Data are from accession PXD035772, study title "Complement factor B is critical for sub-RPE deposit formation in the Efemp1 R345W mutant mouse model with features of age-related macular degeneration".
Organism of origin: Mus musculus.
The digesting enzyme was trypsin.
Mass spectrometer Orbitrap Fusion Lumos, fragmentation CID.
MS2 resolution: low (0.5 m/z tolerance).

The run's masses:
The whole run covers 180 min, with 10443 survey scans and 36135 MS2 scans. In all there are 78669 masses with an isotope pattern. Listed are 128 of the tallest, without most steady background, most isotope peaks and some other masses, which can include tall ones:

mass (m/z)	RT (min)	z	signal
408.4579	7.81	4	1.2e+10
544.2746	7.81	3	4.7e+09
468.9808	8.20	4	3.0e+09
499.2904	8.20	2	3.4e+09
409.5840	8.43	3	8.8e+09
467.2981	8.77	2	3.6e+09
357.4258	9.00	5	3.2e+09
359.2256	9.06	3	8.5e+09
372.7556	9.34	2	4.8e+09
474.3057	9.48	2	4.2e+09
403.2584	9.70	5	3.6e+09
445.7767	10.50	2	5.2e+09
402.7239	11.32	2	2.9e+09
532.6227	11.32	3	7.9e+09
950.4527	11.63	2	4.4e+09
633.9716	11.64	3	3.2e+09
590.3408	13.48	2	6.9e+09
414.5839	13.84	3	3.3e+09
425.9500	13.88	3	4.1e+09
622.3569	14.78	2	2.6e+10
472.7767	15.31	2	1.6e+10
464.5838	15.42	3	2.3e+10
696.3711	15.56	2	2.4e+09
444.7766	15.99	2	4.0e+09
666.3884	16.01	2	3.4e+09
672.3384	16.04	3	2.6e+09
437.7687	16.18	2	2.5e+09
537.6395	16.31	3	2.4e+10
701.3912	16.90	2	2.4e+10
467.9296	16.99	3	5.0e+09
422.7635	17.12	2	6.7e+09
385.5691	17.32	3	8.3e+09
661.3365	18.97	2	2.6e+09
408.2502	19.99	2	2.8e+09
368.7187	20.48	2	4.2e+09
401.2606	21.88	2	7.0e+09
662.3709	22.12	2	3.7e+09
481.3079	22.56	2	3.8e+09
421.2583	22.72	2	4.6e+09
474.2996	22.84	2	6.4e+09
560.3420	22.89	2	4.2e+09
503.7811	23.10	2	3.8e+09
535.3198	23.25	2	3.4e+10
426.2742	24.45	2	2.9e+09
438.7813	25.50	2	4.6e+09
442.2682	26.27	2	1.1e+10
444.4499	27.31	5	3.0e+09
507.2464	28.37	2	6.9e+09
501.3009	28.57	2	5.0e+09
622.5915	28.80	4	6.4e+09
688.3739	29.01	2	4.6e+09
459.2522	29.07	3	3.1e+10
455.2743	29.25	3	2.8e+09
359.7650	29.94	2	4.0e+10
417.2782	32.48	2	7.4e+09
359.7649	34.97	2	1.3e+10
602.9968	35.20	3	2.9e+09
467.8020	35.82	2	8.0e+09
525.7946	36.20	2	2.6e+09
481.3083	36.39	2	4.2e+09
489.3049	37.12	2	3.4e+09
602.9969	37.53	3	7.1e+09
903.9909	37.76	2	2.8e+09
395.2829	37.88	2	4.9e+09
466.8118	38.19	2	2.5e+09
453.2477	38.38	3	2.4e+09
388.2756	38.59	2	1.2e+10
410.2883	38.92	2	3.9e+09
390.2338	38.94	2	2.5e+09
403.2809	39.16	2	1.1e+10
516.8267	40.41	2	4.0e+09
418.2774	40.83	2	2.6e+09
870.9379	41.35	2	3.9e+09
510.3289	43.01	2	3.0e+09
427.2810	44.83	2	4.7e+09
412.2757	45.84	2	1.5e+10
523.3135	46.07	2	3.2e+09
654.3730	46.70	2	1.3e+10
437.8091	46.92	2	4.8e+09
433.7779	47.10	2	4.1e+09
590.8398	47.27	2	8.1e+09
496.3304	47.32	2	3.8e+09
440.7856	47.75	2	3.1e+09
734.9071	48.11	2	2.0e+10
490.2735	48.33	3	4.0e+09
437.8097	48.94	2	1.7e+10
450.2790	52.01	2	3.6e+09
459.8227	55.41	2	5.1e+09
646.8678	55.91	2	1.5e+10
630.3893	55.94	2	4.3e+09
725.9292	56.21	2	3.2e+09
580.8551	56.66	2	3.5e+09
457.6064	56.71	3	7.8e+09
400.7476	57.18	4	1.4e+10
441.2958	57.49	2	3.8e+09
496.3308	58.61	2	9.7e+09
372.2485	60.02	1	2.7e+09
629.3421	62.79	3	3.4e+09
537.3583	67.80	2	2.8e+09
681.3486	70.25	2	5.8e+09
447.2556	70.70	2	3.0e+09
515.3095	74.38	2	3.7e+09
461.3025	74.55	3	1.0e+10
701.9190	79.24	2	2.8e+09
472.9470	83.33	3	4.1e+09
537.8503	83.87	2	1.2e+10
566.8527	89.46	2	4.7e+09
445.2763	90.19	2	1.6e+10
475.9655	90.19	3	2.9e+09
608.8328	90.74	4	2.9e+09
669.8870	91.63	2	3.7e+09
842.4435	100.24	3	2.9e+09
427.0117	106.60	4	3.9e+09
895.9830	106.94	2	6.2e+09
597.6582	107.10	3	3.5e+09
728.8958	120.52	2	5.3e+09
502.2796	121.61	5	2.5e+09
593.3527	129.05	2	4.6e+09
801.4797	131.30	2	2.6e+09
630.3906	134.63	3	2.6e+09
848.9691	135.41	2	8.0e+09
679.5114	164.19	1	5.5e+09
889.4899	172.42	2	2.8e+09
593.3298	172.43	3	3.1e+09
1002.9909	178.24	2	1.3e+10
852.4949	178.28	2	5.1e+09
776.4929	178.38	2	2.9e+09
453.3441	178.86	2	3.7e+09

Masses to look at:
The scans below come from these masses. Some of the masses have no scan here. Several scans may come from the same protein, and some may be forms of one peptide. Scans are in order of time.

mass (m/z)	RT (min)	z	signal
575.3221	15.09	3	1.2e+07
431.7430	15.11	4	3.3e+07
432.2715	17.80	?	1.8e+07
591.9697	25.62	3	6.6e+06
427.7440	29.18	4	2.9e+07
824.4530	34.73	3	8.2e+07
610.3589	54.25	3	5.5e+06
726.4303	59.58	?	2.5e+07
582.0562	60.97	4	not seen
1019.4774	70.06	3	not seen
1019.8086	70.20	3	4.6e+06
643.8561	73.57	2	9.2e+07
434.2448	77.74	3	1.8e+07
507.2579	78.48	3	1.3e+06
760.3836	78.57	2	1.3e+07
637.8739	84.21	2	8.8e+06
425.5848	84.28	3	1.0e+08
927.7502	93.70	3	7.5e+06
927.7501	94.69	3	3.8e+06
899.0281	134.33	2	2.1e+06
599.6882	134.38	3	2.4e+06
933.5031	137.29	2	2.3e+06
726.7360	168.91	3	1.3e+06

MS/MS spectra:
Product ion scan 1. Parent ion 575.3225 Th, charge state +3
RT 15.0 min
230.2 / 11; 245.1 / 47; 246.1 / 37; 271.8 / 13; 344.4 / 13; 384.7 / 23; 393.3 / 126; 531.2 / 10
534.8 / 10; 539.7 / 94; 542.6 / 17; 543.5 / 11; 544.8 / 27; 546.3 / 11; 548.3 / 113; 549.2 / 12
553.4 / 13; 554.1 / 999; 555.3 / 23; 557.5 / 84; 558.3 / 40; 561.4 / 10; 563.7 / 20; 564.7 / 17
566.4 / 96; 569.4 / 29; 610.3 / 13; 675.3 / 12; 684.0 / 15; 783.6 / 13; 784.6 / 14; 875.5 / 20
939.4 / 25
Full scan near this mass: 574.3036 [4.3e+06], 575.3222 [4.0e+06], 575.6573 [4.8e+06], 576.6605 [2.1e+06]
Sequences that fit:
1. (+229.16)-RRQDSLESM(+15.99)K(+229.16), probability 90%
Protein: Desmoplakin (Dsp, E9Q557)
Assigned peaks:
230.2 / 11 unknown; 245.1 / 47 unknown; 246.1 / 37 unknown; 271.8 / 13 unknown; 344.4 / 13 unknown; 384.7 / 23 unknown; 393.3 / 126 b(4)^2; 531.2 / 10 unknown
534.8 / 10 unknown; 539.7 / 94 unknown; 542.6 / 17 unknown; 543.5 / 11 unknown; 544.8 / 27 unknown; 546.3 / 11 unknown; 548.3 / 113 unknown; 549.2 / 12 unknown
553.4 / 13 unknown; 554.1 / 999 unknown; 555.3 / 23 unknown; 557.5 / 84 b(7)^2; 558.3 / 40 unknown; 561.4 / 10 unknown; 563.7 / 20 unknown; 564.7 / 17 unknown
566.4 / 96 unknown; 569.4 / 29 parent-H2O^3; 610.3 / 13 unknown; 675.3 / 12 unknown; 684.0 / 15 unknown; 783.6 / 13 unknown; 784.6 / 14 unknown; 875.5 / 20 unknown
939.4 / 25 y(6)

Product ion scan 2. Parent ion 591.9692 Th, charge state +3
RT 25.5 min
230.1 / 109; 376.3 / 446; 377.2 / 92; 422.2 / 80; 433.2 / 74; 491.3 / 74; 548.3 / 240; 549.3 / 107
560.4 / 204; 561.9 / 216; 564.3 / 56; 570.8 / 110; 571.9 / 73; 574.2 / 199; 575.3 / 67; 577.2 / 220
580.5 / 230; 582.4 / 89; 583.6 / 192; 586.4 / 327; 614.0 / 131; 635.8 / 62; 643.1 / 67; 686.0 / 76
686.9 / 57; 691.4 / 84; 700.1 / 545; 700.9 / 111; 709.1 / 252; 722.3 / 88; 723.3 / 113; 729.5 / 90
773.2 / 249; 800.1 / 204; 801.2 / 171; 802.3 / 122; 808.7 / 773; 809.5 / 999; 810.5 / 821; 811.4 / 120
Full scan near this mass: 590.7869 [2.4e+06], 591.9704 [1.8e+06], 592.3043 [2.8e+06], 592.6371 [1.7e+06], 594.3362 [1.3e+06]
Sequences that fit:
1. (+229.16)-SSTGC(+57.02)FSNRGDK(+229.16), probability 95%
Protein: Plakophilin-1 (Pkp1, P97350)
Assigned peaks:
230.1 / 109 unknown; 376.3 / 446 y(1); 377.2 / 92 y(1) iso1; 422.2 / 80 unknown; 433.2 / 74 unknown; 491.3 / 74 y(2); 548.3 / 240 y(3); 549.3 / 107 y(3) iso1
560.4 / 204 unknown; 561.9 / 216 unknown; 564.3 / 56 unknown; 570.8 / 110 unknown; 571.9 / 73 unknown; 574.2 / 199 unknown; 575.3 / 67 unknown; 577.2 / 220 unknown
580.5 / 230 unknown; 582.4 / 89 unknown; 583.6 / 192 unknown; 586.4 / 327 parent-H2O^3; 614.0 / 131 b(9)^2; 635.8 / 62 y(9)^2; 643.1 / 67 unknown; 686.0 / 76 y(10)^2
686.9 / 57 unknown; 691.4 / 84 unknown; 700.1 / 545 b(11)^2; 700.9 / 111 unknown; 709.1 / 252 unknown; 722.3 / 88 b(5); 723.3 / 113 unknown; 729.5 / 90 y(11)^2
773.2 / 249 unknown; 800.1 / 204 unknown; 801.2 / 171 unknown; 802.3 / 122 unknown; 808.7 / 773 unknown; 809.5 / 999 unknown; 810.5 / 821 unknown; 811.4 / 120 unknown

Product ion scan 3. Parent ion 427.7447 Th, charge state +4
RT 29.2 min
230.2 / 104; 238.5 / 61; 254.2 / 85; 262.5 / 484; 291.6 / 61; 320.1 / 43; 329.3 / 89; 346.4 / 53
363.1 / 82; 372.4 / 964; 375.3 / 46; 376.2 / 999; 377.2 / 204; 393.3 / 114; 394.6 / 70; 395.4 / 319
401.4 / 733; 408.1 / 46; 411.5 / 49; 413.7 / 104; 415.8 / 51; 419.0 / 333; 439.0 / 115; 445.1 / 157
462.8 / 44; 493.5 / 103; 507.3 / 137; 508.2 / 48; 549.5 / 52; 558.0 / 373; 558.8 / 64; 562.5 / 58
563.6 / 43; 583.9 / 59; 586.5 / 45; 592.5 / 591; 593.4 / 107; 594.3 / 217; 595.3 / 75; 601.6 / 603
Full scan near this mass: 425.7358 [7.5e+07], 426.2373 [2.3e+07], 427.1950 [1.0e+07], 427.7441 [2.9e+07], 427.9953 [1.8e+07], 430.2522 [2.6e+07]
Sequences that fit:
1. (+229.16)-RRQDSLESMK(+229.16), probability 98%
Protein: Desmoplakin (Dsp, E9Q557)
Assigned peaks:
230.2 / 104 unknown; 238.5 / 61 unknown; 254.2 / 85 y(2)^2; 262.5 / 484 unknown; 291.6 / 61 unknown; 320.1 / 43 unknown; 329.3 / 89 b(6)^3; 346.4 / 53 unknown
363.1 / 82 unknown; 372.4 / 964 b(7)^3; 375.3 / 46 unknown; 376.2 / 999 y(1); 377.2 / 204 y(1) iso1; 393.3 / 114 b(4)^2; 394.6 / 70 unknown; 395.4 / 319 unknown
401.4 / 733 b(8)^3; 408.1 / 46 unknown; 411.5 / 49 unknown; 413.7 / 104 unknown; 415.8 / 51 unknown; 419.0 / 333 y(5)^2; 439.0 / 115 unknown; 445.1 / 157 b(9)^3
462.8 / 44 unknown; 493.5 / 103 b(6)^2; 507.3 / 137 y(2); 508.2 / 48 y(2) iso1; 549.5 / 52 unknown; 558.0 / 373 b(7)^2; 558.8 / 64 unknown; 562.5 / 58 unknown
563.6 / 43 unknown; 583.9 / 59 y(8)^2; 586.5 / 45 unknown; 592.5 / 591 unknown; 593.4 / 107 unknown; 594.3 / 217 y(3); 595.3 / 75 y(3) iso1; 601.6 / 603 b(8)^2

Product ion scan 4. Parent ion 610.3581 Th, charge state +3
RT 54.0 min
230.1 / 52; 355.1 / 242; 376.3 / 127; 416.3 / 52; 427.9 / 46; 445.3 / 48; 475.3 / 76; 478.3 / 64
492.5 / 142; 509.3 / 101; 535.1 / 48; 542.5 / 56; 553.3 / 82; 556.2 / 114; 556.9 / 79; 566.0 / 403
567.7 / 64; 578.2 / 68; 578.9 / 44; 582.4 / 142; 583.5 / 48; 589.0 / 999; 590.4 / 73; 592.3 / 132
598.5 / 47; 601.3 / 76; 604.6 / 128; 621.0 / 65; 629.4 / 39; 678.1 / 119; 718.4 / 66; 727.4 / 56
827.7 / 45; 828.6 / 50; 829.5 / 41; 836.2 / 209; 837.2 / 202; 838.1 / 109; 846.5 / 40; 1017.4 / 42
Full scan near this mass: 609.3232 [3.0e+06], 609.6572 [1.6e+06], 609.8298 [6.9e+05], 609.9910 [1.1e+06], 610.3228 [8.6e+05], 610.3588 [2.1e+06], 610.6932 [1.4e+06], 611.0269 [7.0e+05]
Sequences that fit:
1. (+229.16)-RQLVQEQENVK(+229.16), probability 99%
Protein: Desmoplakin (Dsp, E9Q557)
Assigned peaks:
230.1 / 52 unknown; 355.1 / 242 unknown; 376.3 / 127 y(1); 416.3 / 52 unknown; 427.9 / 46 b(5)^2; 445.3 / 48 unknown; 475.3 / 76 y(2); 478.3 / 64 unknown
492.5 / 142 b(6)^2; 509.3 / 101 unknown; 535.1 / 48 unknown; 542.5 / 56 unknown; 553.3 / 82 unknown; 556.2 / 114 b(7)^2; 556.9 / 79 unknown; 566.0 / 403 unknown
567.7 / 64 unknown; 578.2 / 68 unknown; 578.9 / 44 unknown; 582.4 / 142 unknown; 583.5 / 48 unknown; 589.0 / 999 y(3); 590.4 / 73 unknown; 592.3 / 132 unknown
598.5 / 47 unknown; 601.3 / 76 unknown; 604.6 / 128 parent-H2O^3; 621.0 / 65 b(8)^2; 629.4 / 39 unknown; 678.1 / 119 b(9)^2; 718.4 / 66 y(4); 727.4 / 56 b(10)^2
827.7 / 45 unknown; 828.6 / 50 unknown; 829.5 / 41 unknown; 836.2 / 209 unknown; 837.2 / 202 unknown; 838.1 / 109 unknown; 846.5 / 40 y(5); 1017.4 / 42 unknown

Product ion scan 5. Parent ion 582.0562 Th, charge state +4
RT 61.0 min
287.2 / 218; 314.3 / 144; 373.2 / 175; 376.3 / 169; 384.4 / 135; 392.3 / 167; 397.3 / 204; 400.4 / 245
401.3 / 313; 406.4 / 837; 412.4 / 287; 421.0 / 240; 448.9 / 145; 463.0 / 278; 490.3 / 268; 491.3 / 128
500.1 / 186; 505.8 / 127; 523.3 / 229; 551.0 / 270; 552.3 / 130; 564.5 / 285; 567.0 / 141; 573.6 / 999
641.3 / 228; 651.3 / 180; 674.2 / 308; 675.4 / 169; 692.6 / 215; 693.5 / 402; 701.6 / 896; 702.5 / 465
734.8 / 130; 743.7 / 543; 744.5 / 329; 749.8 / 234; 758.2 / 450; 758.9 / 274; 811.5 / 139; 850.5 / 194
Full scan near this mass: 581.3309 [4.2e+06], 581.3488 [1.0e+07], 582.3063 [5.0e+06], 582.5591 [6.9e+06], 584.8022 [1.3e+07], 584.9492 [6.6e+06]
Sequences that fit:
1. (+229.16)-TEITHLGTC(+57.02)QDVNHNK(+229.16), probability 99%
Protein: Desmoplakin (Dsp, E9Q557)
Assigned peaks:
287.2 / 218 unknown; 314.3 / 144 y(3)^2; 373.2 / 175 unknown; 376.3 / 169 y(1); 384.4 / 135 unknown; 392.3 / 167 unknown; 397.3 / 204 unknown; 400.4 / 245 unknown
401.3 / 313 unknown; 406.4 / 837 b(5)^2; 412.4 / 287 unknown; 421.0 / 240 y(5)^2; 448.9 / 145 unknown; 463.0 / 278 b(6)^2; 490.3 / 268 y(2); 491.3 / 128 unknown
500.1 / 186 unknown; 505.8 / 127 y(11)^3; 523.3 / 229 unknown; 551.0 / 270 unknown; 552.3 / 130 unknown; 564.5 / 285 unknown; 567.0 / 141 unknown; 573.6 / 999 unknown
641.3 / 228 unknown; 651.3 / 180 unknown; 674.2 / 308 b(4); 675.4 / 169 b(4) iso1; 692.6 / 215 unknown; 693.5 / 402 unknown; 701.6 / 896 y(10)^2; 702.5 / 465 unknown
734.8 / 130 unknown; 743.7 / 543 b(11)^2; 744.5 / 329 unknown; 749.8 / 234 unknown; 758.2 / 450 y(11)^2; 758.9 / 274 unknown; 811.5 / 139 b(5); 850.5 / 194 unknown

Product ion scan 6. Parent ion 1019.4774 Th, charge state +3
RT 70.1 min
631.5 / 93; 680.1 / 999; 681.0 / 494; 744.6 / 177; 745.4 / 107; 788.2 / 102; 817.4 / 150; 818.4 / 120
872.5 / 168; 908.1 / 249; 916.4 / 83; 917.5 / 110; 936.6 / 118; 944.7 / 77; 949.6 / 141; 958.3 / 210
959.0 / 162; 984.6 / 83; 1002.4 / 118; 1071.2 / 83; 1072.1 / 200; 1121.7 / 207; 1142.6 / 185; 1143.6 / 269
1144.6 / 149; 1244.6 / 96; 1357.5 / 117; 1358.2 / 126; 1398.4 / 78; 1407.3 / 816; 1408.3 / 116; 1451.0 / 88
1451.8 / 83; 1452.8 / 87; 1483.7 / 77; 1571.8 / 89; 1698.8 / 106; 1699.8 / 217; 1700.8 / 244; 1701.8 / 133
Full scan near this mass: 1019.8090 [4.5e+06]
Sequences that fit:
1. (+229.16)-DSSSRPETGPN(+0.98)ESPAATPEVPTEEDAR, probability 80%
2. none of these, probability 20%
Protein: Retinol-binding protein 3 (Rbp3, P49194), if the peptide is right
Assigned peaks:
631.5 / 93 unknown; 680.1 / 999 b(11)^2; 681.0 / 494 unknown; 744.6 / 177 b(12)^2; 745.4 / 107 unknown; 788.2 / 102 b(13)^2; 817.4 / 150 y(7); 818.4 / 120 unknown
872.5 / 168 unknown; 908.1 / 249 unknown; 916.4 / 83 y(8); 917.5 / 110 unknown; 936.6 / 118 unknown; 944.7 / 77 unknown; 949.6 / 141 unknown; 958.3 / 210 b(17)^2
959.0 / 162 unknown; 984.6 / 83 y(19)^2; 1002.4 / 118 unknown; 1071.2 / 83 b(19)^2; 1072.1 / 200 unknown; 1121.7 / 207 unknown; 1142.6 / 185 y(10); 1143.6 / 269 unknown
1144.6 / 149 unknown; 1244.6 / 96 unknown; 1357.5 / 117 unknown; 1358.2 / 126 unknown; 1398.4 / 78 unknown; 1407.3 / 816 unknown; 1408.3 / 116 unknown; 1451.0 / 88 unknown
1451.8 / 83 unknown; 1452.8 / 87 unknown; 1483.7 / 77 unknown; 1571.8 / 89 unknown; 1698.8 / 106 y(16); 1699.8 / 217 unknown; 1700.8 / 244 unknown; 1701.8 / 133 unknown

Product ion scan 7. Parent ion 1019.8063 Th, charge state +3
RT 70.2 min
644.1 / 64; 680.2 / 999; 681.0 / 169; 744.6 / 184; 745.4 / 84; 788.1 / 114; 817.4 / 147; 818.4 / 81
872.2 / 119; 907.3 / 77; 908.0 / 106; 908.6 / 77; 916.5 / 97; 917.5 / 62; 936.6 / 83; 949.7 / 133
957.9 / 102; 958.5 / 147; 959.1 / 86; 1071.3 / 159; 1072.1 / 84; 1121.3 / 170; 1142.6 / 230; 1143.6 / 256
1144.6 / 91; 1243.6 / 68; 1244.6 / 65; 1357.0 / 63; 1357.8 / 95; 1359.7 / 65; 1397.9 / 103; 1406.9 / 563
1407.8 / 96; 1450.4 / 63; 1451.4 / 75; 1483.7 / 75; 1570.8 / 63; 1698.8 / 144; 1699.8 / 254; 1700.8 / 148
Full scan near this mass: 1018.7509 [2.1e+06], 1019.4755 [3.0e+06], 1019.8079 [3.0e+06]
Sequences that fit:
1. (+229.16)-DSSSRPETGPN(+0.98)ESPAATPEVPTEEDAR selected as M+1, probability 65%
2. none of these, probability 35%
Protein: Retinol-binding protein 3 (Rbp3, P49194), if the peptide is right
Assigned peaks:
644.1 / 64 unknown; 680.2 / 999 b(11)^2; 681.0 / 169 unknown; 744.6 / 184 b(12)^2; 745.4 / 84 unknown; 788.1 / 114 b(13)^2; 817.4 / 147 y(7); 818.4 / 81 y(7) iso1
872.2 / 119 b(15)^2; 907.3 / 77 unknown; 908.0 / 106 unknown; 908.6 / 77 unknown; 916.5 / 97 y(8); 917.5 / 62 y(8) iso1; 936.6 / 83 unknown; 949.7 / 133 unknown
957.9 / 102 b(17)^2; 958.5 / 147 unknown; 959.1 / 86 unknown; 1071.3 / 159 b(19)^2; 1072.1 / 84 unknown; 1121.3 / 170 unknown; 1142.6 / 230 y(10); 1143.6 / 256 unknown
1144.6 / 91 unknown; 1243.6 / 68 unknown; 1244.6 / 65 unknown; 1357.0 / 63 y(26)^2; 1357.8 / 95 unknown; 1359.7 / 65 unknown; 1397.9 / 103 unknown; 1406.9 / 563 unknown
1407.8 / 96 unknown; 1450.4 / 63 unknown; 1451.4 / 75 unknown; 1483.7 / 75 unknown; 1570.8 / 63 unknown; 1698.8 / 144 y(16); 1699.8 / 254 unknown; 1700.8 / 148 unknown

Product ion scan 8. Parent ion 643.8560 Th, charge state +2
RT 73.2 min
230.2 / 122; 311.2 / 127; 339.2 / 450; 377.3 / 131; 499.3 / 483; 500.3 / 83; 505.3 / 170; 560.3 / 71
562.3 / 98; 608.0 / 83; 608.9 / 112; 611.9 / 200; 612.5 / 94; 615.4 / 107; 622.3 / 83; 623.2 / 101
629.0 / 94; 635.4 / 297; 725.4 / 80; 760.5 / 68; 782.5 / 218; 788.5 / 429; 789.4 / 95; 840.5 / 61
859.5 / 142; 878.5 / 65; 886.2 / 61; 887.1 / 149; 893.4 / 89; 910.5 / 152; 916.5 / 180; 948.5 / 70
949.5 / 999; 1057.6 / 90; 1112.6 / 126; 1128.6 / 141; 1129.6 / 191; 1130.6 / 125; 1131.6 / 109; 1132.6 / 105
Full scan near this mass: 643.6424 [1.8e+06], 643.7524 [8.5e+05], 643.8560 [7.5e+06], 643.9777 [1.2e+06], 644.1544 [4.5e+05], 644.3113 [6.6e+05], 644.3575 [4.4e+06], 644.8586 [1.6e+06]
Sequences that fit:
1. (+229.16)-FQGPEAGPVR, probability 99%
Protein: Retinol-binding protein 3 (Rbp3, P49194)
Assigned peaks:
230.2 / 122 unknown; 311.2 / 127 unknown; 339.2 / 450 unknown; 377.3 / 131 b(1); 499.3 / 483 y(5); 500.3 / 83 y(5) iso1; 505.3 / 170 b(2); 560.3 / 71 unknown
562.3 / 98 b(3); 608.0 / 83 unknown; 608.9 / 112 unknown; 611.9 / 200 unknown; 612.5 / 94 unknown; 615.4 / 107 unknown; 622.3 / 83 unknown; 623.2 / 101 unknown
629.0 / 94 unknown; 635.4 / 297 unknown; 725.4 / 80 y(7); 760.5 / 68 a(5); 782.5 / 218 y(8); 788.5 / 429 b(5); 789.4 / 95 b(5) iso1; 840.5 / 61 unknown
859.5 / 142 b(6); 878.5 / 65 unknown; 886.2 / 61 unknown; 887.1 / 149 unknown; 893.4 / 89 y(9)-NH3; 910.5 / 152 y(9); 916.5 / 180 b(7); 948.5 / 70 unknown
949.5 / 999 unknown; 1057.6 / 90 unknown; 1112.6 / 126 b(9); 1128.6 / 141 unknown; 1129.6 / 191 unknown; 1130.6 / 125 unknown; 1131.6 / 109 unknown; 1132.6 / 105 unknown

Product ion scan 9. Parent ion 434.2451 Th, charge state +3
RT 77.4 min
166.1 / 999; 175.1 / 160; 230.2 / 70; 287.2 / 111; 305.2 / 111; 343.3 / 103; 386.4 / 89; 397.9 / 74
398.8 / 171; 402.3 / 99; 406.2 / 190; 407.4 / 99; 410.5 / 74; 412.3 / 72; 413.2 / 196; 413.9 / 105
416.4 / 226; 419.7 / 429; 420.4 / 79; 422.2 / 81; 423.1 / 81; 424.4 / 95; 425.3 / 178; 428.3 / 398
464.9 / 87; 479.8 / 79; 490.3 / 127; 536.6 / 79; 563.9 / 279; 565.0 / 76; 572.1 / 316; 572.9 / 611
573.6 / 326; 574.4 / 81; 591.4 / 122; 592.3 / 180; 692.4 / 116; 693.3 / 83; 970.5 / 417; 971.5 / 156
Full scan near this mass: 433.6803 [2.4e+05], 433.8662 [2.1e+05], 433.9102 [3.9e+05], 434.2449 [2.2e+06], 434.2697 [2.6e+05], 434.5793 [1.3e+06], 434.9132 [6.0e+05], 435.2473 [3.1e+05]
Sequences that fit:
1. (+229.16)-LFTTYDRR, probability 99%
Protein: Retinol-binding protein 3 (Rbp3, P49194)
Assigned peaks:
166.1 / 999 y(2)^2; 175.1 / 160 y(1); 230.2 / 70 unknown; 287.2 / 111 unknown; 305.2 / 111 y(4)^2; 343.3 / 103 b(1); 386.4 / 89 unknown; 397.9 / 74 unknown
398.8 / 171 unknown; 402.3 / 99 unknown; 406.2 / 190 y(6)^2; 407.4 / 99 unknown; 410.5 / 74 unknown; 412.3 / 72 unknown; 413.2 / 196 unknown; 413.9 / 105 unknown
416.4 / 226 unknown; 419.7 / 429 unknown; 420.4 / 79 unknown; 422.2 / 81 unknown; 423.1 / 81 unknown; 424.4 / 95 unknown; 425.3 / 178 unknown; 428.3 / 398 unknown
464.9 / 87 unknown; 479.8 / 79 y(7)^2; 490.3 / 127 b(2); 536.6 / 79 unknown; 563.9 / 279 b(7)^2; 565.0 / 76 unknown; 572.1 / 316 unknown; 572.9 / 611 unknown
573.6 / 326 unknown; 574.4 / 81 unknown; 591.4 / 122 b(3); 592.3 / 180 y(4)-NH3; 692.4 / 116 b(4); 693.3 / 83 unknown; 970.5 / 417 b(6); 971.5 / 156 b(6) iso1

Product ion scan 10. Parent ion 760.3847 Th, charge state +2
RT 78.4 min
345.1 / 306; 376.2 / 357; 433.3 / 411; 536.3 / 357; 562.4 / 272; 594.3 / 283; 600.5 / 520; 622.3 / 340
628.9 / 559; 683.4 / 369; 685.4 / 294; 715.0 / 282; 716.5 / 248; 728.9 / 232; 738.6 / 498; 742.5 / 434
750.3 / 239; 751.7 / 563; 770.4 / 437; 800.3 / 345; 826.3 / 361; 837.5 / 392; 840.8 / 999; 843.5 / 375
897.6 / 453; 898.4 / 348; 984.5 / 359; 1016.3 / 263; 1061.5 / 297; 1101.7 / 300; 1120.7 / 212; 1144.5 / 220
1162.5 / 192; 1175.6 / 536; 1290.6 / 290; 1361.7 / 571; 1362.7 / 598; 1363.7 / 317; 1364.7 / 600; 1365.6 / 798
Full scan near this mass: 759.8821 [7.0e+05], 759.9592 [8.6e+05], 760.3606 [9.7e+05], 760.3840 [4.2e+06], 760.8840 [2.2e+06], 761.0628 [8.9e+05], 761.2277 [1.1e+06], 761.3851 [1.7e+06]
Sequences that fit:
1. (+229.16)-DNYQSFC(+57.02)K(+229.16), probability 99%
Protein: Desmoplakin (Dsp, E9Q557)
Assigned peaks:
345.1 / 306 b(1); 376.2 / 357 y(1); 433.3 / 411 unknown; 536.3 / 357 y(2); 562.4 / 272 unknown; 594.3 / 283 a(3); 600.5 / 520 unknown; 622.3 / 340 b(3)
628.9 / 559 unknown; 683.4 / 369 y(3); 685.4 / 294 unknown; 715.0 / 282 unknown; 716.5 / 248 unknown; 728.9 / 232 unknown; 738.6 / 498 unknown; 742.5 / 434 unknown
750.3 / 239 b(4); 751.7 / 563 parent-H2O^2; 770.4 / 437 y(4); 800.3 / 345 unknown; 826.3 / 361 unknown; 837.5 / 392 b(5); 840.8 / 999 unknown; 843.5 / 375 unknown
897.6 / 453 unknown; 898.4 / 348 y(5); 984.5 / 359 b(6); 1016.3 / 263 unknown; 1061.5 / 297 y(6); 1101.7 / 300 unknown; 1120.7 / 212 unknown; 1144.5 / 220 b(7)
1162.5 / 192 unknown; 1175.6 / 536 y(7); 1290.6 / 290 unknown; 1361.7 / 571 unknown; 1362.7 / 598 unknown; 1363.7 / 317 unknown; 1364.7 / 600 unknown; 1365.6 / 798 unknown

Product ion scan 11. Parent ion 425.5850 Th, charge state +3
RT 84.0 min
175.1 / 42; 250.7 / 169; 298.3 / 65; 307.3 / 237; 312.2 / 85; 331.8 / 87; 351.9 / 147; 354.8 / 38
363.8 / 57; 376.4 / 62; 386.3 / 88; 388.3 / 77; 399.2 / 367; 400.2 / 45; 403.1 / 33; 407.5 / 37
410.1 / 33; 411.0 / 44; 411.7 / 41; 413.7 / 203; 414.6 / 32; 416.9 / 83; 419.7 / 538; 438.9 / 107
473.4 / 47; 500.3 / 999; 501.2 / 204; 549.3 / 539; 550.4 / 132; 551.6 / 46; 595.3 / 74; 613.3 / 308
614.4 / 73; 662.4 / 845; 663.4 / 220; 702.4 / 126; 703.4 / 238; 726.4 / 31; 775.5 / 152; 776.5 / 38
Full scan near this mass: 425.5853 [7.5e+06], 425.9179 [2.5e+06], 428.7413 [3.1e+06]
Sequences that fit:
1. (+229.16)-GVYLLTSHR, probability 99%
Protein: Retinol-binding protein 3 (Rbp3, P49194)
Assigned peaks:
175.1 / 42 y(1); 250.7 / 169 y(4)^2; 298.3 / 65 unknown; 307.3 / 237 y(5)^2; 312.2 / 85 y(2); 331.8 / 87 b(4)^2; 351.9 / 147 unknown; 354.8 / 38 y(6)-H2O^2
363.8 / 57 y(6)^2; 376.4 / 62 unknown; 386.3 / 88 b(2); 388.3 / 77 b(5)^2; 399.2 / 367 y(3); 400.2 / 45 y(3) iso1; 403.1 / 33 unknown; 407.5 / 37 unknown
410.1 / 33 unknown; 411.0 / 44 unknown; 411.7 / 41 unknown; 413.7 / 203 unknown; 414.6 / 32 unknown; 416.9 / 83 unknown; 419.7 / 538 parent-H2O^3; 438.9 / 107 b(6)^2
473.4 / 47 b(7)-H2O^2; 500.3 / 999 y(4); 501.2 / 204 y(4) iso1; 549.3 / 539 b(3); 550.4 / 132 b(3) iso1; 551.6 / 46 unknown; 595.3 / 74 y(5)-H2O; 613.3 / 308 y(5)
614.4 / 73 y(5) iso1; 662.4 / 845 b(4); 663.4 / 220 b(4) iso1; 702.4 / 126 unknown; 703.4 / 238 unknown; 726.4 / 31 y(6); 775.5 / 152 b(5); 776.5 / 38 b(5) iso1

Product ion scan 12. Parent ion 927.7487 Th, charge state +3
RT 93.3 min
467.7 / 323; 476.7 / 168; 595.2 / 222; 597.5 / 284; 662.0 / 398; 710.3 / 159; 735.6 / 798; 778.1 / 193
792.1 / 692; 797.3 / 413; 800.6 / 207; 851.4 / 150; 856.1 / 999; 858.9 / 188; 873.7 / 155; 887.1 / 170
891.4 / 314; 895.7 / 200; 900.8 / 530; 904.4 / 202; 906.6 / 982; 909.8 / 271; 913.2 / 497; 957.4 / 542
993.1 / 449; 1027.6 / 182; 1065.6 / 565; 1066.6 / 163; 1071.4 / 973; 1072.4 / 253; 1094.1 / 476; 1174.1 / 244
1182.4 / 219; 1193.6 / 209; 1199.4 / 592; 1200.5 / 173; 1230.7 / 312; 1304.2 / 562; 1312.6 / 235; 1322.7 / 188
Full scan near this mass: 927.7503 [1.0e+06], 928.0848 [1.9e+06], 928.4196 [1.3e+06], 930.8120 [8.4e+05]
Sequences that fit:
1. (+229.16)-HQNQNTIQEM(+15.99)LQNC(+57.02)SDC(+57.02)LM(+15.99)R, probability 99%
Protein: Desmoplakin (Dsp, E9Q557)
Assigned peaks:
467.7 / 323 unknown; 476.7 / 168 b(6)^2; 595.2 / 222 y(4); 597.5 / 284 b(8)^2; 662.0 / 398 b(9)^2; 710.3 / 159 y(5); 735.6 / 798 b(10)^2; 778.1 / 193 unknown
792.1 / 692 b(11)^2; 797.3 / 413 y(6); 800.6 / 207 unknown; 851.4 / 150 b(5); 856.1 / 999 b(12)^2; 858.9 / 188 y(13)^2; 873.7 / 155 unknown; 887.1 / 170 unknown
891.4 / 314 unknown; 895.7 / 200 unknown; 900.8 / 530 unknown; 904.4 / 202 b(13)-NH3^2 or b(13)-H2O^2; 906.6 / 982 unknown; 909.8 / 271 unknown; 913.2 / 497 b(13)^2; 957.4 / 542 y(7)
993.1 / 449 b(14)^2; 1027.6 / 182 b(15)-H2O^2; 1065.6 / 565 b(7); 1066.6 / 163 b(7) iso1; 1071.4 / 973 y(8); 1072.4 / 253 y(8) iso1; 1094.1 / 476 b(16)^2; 1174.1 / 244 b(17)^2
1182.4 / 219 y(9)-NH3; 1193.6 / 209 b(8); 1199.4 / 592 y(9); 1200.5 / 173 y(9) iso1; 1230.7 / 312 b(18)^2; 1304.2 / 562 b(19)^2; 1312.6 / 235 y(10); 1322.7 / 188 b(9)

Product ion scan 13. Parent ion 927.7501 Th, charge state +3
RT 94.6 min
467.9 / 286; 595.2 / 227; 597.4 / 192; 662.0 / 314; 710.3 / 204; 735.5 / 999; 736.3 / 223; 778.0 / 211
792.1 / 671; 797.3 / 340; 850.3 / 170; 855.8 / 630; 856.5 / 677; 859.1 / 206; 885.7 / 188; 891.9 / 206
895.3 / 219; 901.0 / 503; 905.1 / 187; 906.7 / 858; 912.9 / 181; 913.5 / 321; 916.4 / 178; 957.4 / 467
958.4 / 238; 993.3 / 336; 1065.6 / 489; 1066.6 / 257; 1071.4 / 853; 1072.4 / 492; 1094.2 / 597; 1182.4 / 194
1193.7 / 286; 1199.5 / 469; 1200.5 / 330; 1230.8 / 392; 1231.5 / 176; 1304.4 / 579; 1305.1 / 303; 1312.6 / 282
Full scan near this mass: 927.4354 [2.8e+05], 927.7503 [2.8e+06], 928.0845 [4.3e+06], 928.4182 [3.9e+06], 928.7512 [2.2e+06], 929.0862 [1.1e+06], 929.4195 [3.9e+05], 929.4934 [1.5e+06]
Same precursor as scan 12. Recurring here: that scan's y(4), y(5), y(6), y(7), y(8), y(9), y(10) and y(13)^2.
Sequences that fit:
1. (+229.16)-HQNQNTIQEM(+15.99)LQNC(+57.02)SDC(+57.02)LM(+15.99)R, probability 99%
Protein: Desmoplakin (Dsp, E9Q557)
Assigned peaks:
467.9 / 286 unknown; 595.2 / 227 y(4); 597.4 / 192 b(8)^2; 662.0 / 314 b(9)^2; 710.3 / 204 y(5); 735.5 / 999 b(10)^2; 736.3 / 223 unknown; 778.0 / 211 unknown
792.1 / 671 b(11)^2; 797.3 / 340 y(6); 850.3 / 170 y(13)-NH3^2 or y(13)-H2O^2; 855.8 / 630 b(12)^2; 856.5 / 677 unknown; 859.1 / 206 y(13)^2; 885.7 / 188 unknown; 891.9 / 206 unknown
895.3 / 219 unknown; 901.0 / 503 unknown; 905.1 / 187 unknown; 906.7 / 858 unknown; 912.9 / 181 b(13)^2; 913.5 / 321 unknown; 916.4 / 178 unknown; 957.4 / 467 y(7)
958.4 / 238 y(7) iso1; 993.3 / 336 b(14)^2; 1065.6 / 489 b(7); 1066.6 / 257 b(7) iso1; 1071.4 / 853 y(8); 1072.4 / 492 y(8) iso1; 1094.2 / 597 b(16)^2; 1182.4 / 194 y(9)-NH3
1193.7 / 286 b(8); 1199.5 / 469 y(9); 1200.5 / 330 y(9) iso1; 1230.8 / 392 b(18)^2; 1231.5 / 176 unknown; 1304.4 / 579 b(19)^2; 1305.1 / 303 unknown; 1312.6 / 282 y(10)

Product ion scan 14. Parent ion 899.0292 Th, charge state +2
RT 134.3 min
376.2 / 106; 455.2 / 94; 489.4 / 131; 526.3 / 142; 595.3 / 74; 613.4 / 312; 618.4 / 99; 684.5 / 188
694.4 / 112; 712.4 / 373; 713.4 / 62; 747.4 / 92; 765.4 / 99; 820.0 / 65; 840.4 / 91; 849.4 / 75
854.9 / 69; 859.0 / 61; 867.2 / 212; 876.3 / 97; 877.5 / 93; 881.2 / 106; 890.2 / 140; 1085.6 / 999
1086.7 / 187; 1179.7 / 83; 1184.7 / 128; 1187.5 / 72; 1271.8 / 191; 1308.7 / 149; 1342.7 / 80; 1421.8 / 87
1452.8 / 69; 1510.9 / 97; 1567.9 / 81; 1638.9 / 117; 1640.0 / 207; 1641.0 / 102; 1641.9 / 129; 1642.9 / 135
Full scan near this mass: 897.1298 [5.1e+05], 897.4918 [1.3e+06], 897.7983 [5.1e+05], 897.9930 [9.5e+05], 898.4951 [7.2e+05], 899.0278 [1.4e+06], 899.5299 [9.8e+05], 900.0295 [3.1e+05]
Sequences that fit:
1. (+229.16)-GPAASVPLQEELK(+229.16), probability 99%
Protein: Microtubule cross-linking factor 1 (Mtcl1, Q3UHU5)
Assigned peaks:
376.2 / 106 y(1); 455.2 / 94 b(3); 489.4 / 131 y(2); 526.3 / 142 b(4); 595.3 / 74 b(5)-H2O; 613.4 / 312 b(5); 618.4 / 99 y(3); 684.5 / 188 unknown
694.4 / 112 b(6)-H2O; 712.4 / 373 b(6); 713.4 / 62 b(6) iso1; 747.4 / 92 y(4); 765.4 / 99 unknown; 820.0 / 65 unknown; 840.4 / 91 unknown; 849.4 / 75 unknown
854.9 / 69 unknown; 859.0 / 61 unknown; 867.2 / 212 unknown; 876.3 / 97 unknown; 877.5 / 93 unknown; 881.2 / 106 unknown; 890.2 / 140 parent-H2O^2; 1085.6 / 999 y(7)
1086.7 / 187 y(7) iso1; 1179.7 / 83 b(10); 1184.7 / 128 y(8); 1187.5 / 72 unknown; 1271.8 / 191 y(9); 1308.7 / 149 b(11); 1342.7 / 80 y(10); 1421.8 / 87 b(12)
1452.8 / 69 unknown; 1510.9 / 97 y(12); 1567.9 / 81 unknown; 1638.9 / 117 unknown; 1640.0 / 207 unknown; 1641.0 / 102 unknown; 1641.9 / 129 unknown; 1642.9 / 135 unknown

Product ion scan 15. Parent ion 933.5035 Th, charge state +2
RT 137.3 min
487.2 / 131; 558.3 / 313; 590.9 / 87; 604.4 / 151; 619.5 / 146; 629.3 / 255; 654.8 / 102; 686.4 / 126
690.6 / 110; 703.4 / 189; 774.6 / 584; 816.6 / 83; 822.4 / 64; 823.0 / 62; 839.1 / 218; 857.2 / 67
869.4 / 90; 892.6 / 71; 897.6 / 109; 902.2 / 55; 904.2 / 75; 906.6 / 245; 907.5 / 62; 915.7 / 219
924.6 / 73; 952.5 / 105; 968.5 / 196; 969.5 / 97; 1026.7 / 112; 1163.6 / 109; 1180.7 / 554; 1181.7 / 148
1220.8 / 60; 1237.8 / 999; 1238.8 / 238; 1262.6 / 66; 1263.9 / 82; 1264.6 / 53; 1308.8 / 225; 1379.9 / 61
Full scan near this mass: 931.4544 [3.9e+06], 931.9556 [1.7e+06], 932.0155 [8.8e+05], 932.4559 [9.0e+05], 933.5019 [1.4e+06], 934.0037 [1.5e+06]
Sequences that fit:
1. (+42.01)-M(+15.99)EPAAAGPGPLIVNNK(+229.16), probability 99%
Protein: Striatin-interacting protein 1 (Strip1, Q8C079)
Assigned peaks:
487.2 / 131 b(4); 558.3 / 313 b(5); 590.9 / 87 y(9)^2; 604.4 / 151 y(3); 619.5 / 146 y(10)^2; 629.3 / 255 b(6); 654.8 / 102 y(11)^2; 686.4 / 126 b(7)
690.6 / 110 y(12)^2; 703.4 / 189 y(4); 774.6 / 584 y(14)^2; 816.6 / 83 y(5); 822.4 / 64 b(9)-H2O; 823.0 / 62 unknown; 839.1 / 218 y(15)^2; 857.2 / 67 unknown
869.4 / 90 unknown; 892.6 / 71 unknown; 897.6 / 109 unknown; 902.2 / 55 unknown; 904.2 / 75 unknown; 906.6 / 245 unknown; 907.5 / 62 unknown; 915.7 / 219 unknown
924.6 / 73 parent-H2O^2; 952.5 / 105 unknown; 968.5 / 196 unknown; 969.5 / 97 unknown; 1026.7 / 112 y(7); 1163.6 / 109 b(12); 1180.7 / 554 y(9); 1181.7 / 148 y(9) iso1
1220.8 / 60 y(10)-NH3; 1237.8 / 999 y(10); 1238.8 / 238 y(10) iso1; 1262.6 / 66 b(13); 1263.9 / 82 unknown; 1264.6 / 53 unknown; 1308.8 / 225 y(11); 1379.9 / 61 y(12)

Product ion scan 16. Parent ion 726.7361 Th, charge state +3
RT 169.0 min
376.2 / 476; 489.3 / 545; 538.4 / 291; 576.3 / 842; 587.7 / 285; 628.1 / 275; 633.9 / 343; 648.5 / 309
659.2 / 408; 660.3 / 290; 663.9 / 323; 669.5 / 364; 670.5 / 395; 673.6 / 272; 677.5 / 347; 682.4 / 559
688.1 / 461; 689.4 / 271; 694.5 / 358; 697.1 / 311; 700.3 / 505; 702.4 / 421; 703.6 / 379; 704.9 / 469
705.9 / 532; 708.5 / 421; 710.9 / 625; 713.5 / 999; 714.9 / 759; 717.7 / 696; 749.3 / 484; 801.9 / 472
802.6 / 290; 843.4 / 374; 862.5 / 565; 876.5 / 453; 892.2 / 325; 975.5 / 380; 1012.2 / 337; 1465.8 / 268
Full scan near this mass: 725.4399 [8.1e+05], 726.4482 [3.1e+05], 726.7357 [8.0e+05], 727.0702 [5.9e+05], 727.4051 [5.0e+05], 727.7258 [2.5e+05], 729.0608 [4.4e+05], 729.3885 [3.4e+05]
Sequences that fit:
1. (+229.16)-DEFQLLQAQYHSLK(+229.16), probability 99%
Protein: TLE family member 5 (Tle5, P63002)
Assigned peaks:
376.2 / 476 y(1); 489.3 / 545 y(2); 538.4 / 291 y(7)^2; 576.3 / 842 y(3); 587.7 / 285 b(8)^2; 628.1 / 275 unknown; 633.9 / 343 unknown; 648.5 / 309 unknown
659.2 / 408 y(9)^2; 660.3 / 290 unknown; 663.9 / 323 unknown; 669.5 / 364 unknown; 670.5 / 395 unknown; 673.6 / 272 unknown; 677.5 / 347 unknown; 682.4 / 559 unknown
688.1 / 461 unknown; 689.4 / 271 unknown; 694.5 / 358 unknown; 697.1 / 311 unknown; 700.3 / 505 unknown; 702.4 / 421 unknown; 703.6 / 379 unknown; 704.9 / 469 unknown
705.9 / 532 unknown; 708.5 / 421 unknown; 710.9 / 625 unknown; 713.5 / 999 y(4); 714.9 / 759 unknown; 717.7 / 696 unknown; 749.3 / 484 b(4); 801.9 / 472 b(11)^2
802.6 / 290 unknown; 843.4 / 374 unknown; 862.5 / 565 b(5); 876.5 / 453 y(5); 892.2 / 325 unknown; 975.5 / 380 b(6); 1012.2 / 337 unknown; 1465.8 / 268 b(10)

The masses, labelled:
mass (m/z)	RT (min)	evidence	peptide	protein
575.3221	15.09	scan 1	(+229.16)-RRQDSLESM(+15.99)K(+229.16)	Dsp
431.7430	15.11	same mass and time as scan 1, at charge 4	(+229.16)-RRQDSLESM(+15.99)K(+229.16)	Dsp
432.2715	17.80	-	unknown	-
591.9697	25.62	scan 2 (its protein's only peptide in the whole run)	(+229.16)-SSTGC(+57.02)FSNRGDK(+229.16)	Pkp1 (rests on one peptide)
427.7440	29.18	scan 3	(+229.16)-RRQDSLESMK(+229.16)	Dsp
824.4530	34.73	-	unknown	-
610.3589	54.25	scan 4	(+229.16)-RQLVQEQENVK(+229.16)	Dsp
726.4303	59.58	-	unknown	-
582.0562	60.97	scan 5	(+229.16)-TEITHLGTC(+57.02)QDVNHNK(+229.16)	Dsp
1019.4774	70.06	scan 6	(+229.16)-DSSSRPETGPN(+0.98)ESPAATPEVPTEEDAR (uncertain)	Rbp3, if the peptide is right
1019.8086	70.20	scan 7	(+229.16)-DSSSRPETGPN(+0.98)ESPAATPEVPTEEDAR selected as M+1 (uncertain)	Rbp3, if the peptide is right
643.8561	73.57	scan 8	(+229.16)-FQGPEAGPVR	Rbp3
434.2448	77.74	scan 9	(+229.16)-LFTTYDRR	Rbp3
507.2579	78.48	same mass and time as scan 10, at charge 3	(+229.16)-DNYQSFC(+57.02)K(+229.16)	Dsp
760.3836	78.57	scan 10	(+229.16)-DNYQSFC(+57.02)K(+229.16)	Dsp
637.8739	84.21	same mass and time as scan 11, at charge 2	(+229.16)-GVYLLTSHR	Rbp3
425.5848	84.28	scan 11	(+229.16)-GVYLLTSHR	Rbp3
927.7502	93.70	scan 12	(+229.16)-HQNQNTIQEM(+15.99)LQNC(+57.02)SDC(+57.02)LM(+15.99)R	Dsp
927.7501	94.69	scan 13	(+229.16)-HQNQNTIQEM(+15.99)LQNC(+57.02)SDC(+57.02)LM(+15.99)R	Dsp
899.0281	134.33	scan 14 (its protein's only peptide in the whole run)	(+229.16)-GPAASVPLQEELK(+229.16)	Mtcl1 (rests on one peptide)
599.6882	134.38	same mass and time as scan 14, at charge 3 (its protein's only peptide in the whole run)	(+229.16)-GPAASVPLQEELK(+229.16)	Mtcl1 (rests on one peptide)
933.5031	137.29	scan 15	(+42.01)-M(+15.99)EPAAAGPGPLIVNNK(+229.16)	Strip1
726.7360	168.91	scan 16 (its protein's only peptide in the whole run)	(+229.16)-DEFQLLQAQYHSLK(+229.16)	Tle5 (rests on one peptide)

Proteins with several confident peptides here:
- Scans 1, 3, 4, 5, 10, 12 and 13: 5 peptides of Desmoplakin (Dsp, E9Q557). These scans cover residues 77-96, 650-665, 905-912, 919-928 and 1678-1688 of its 2883 residues.
- Scans 8, 9 and 11: 3 peptides of Retinol-binding protein 3 (Rbp3, P49194). These scans cover residues 494-511 and 534-542 of its 1234 residues. Scans 6 and 7 may belong here too.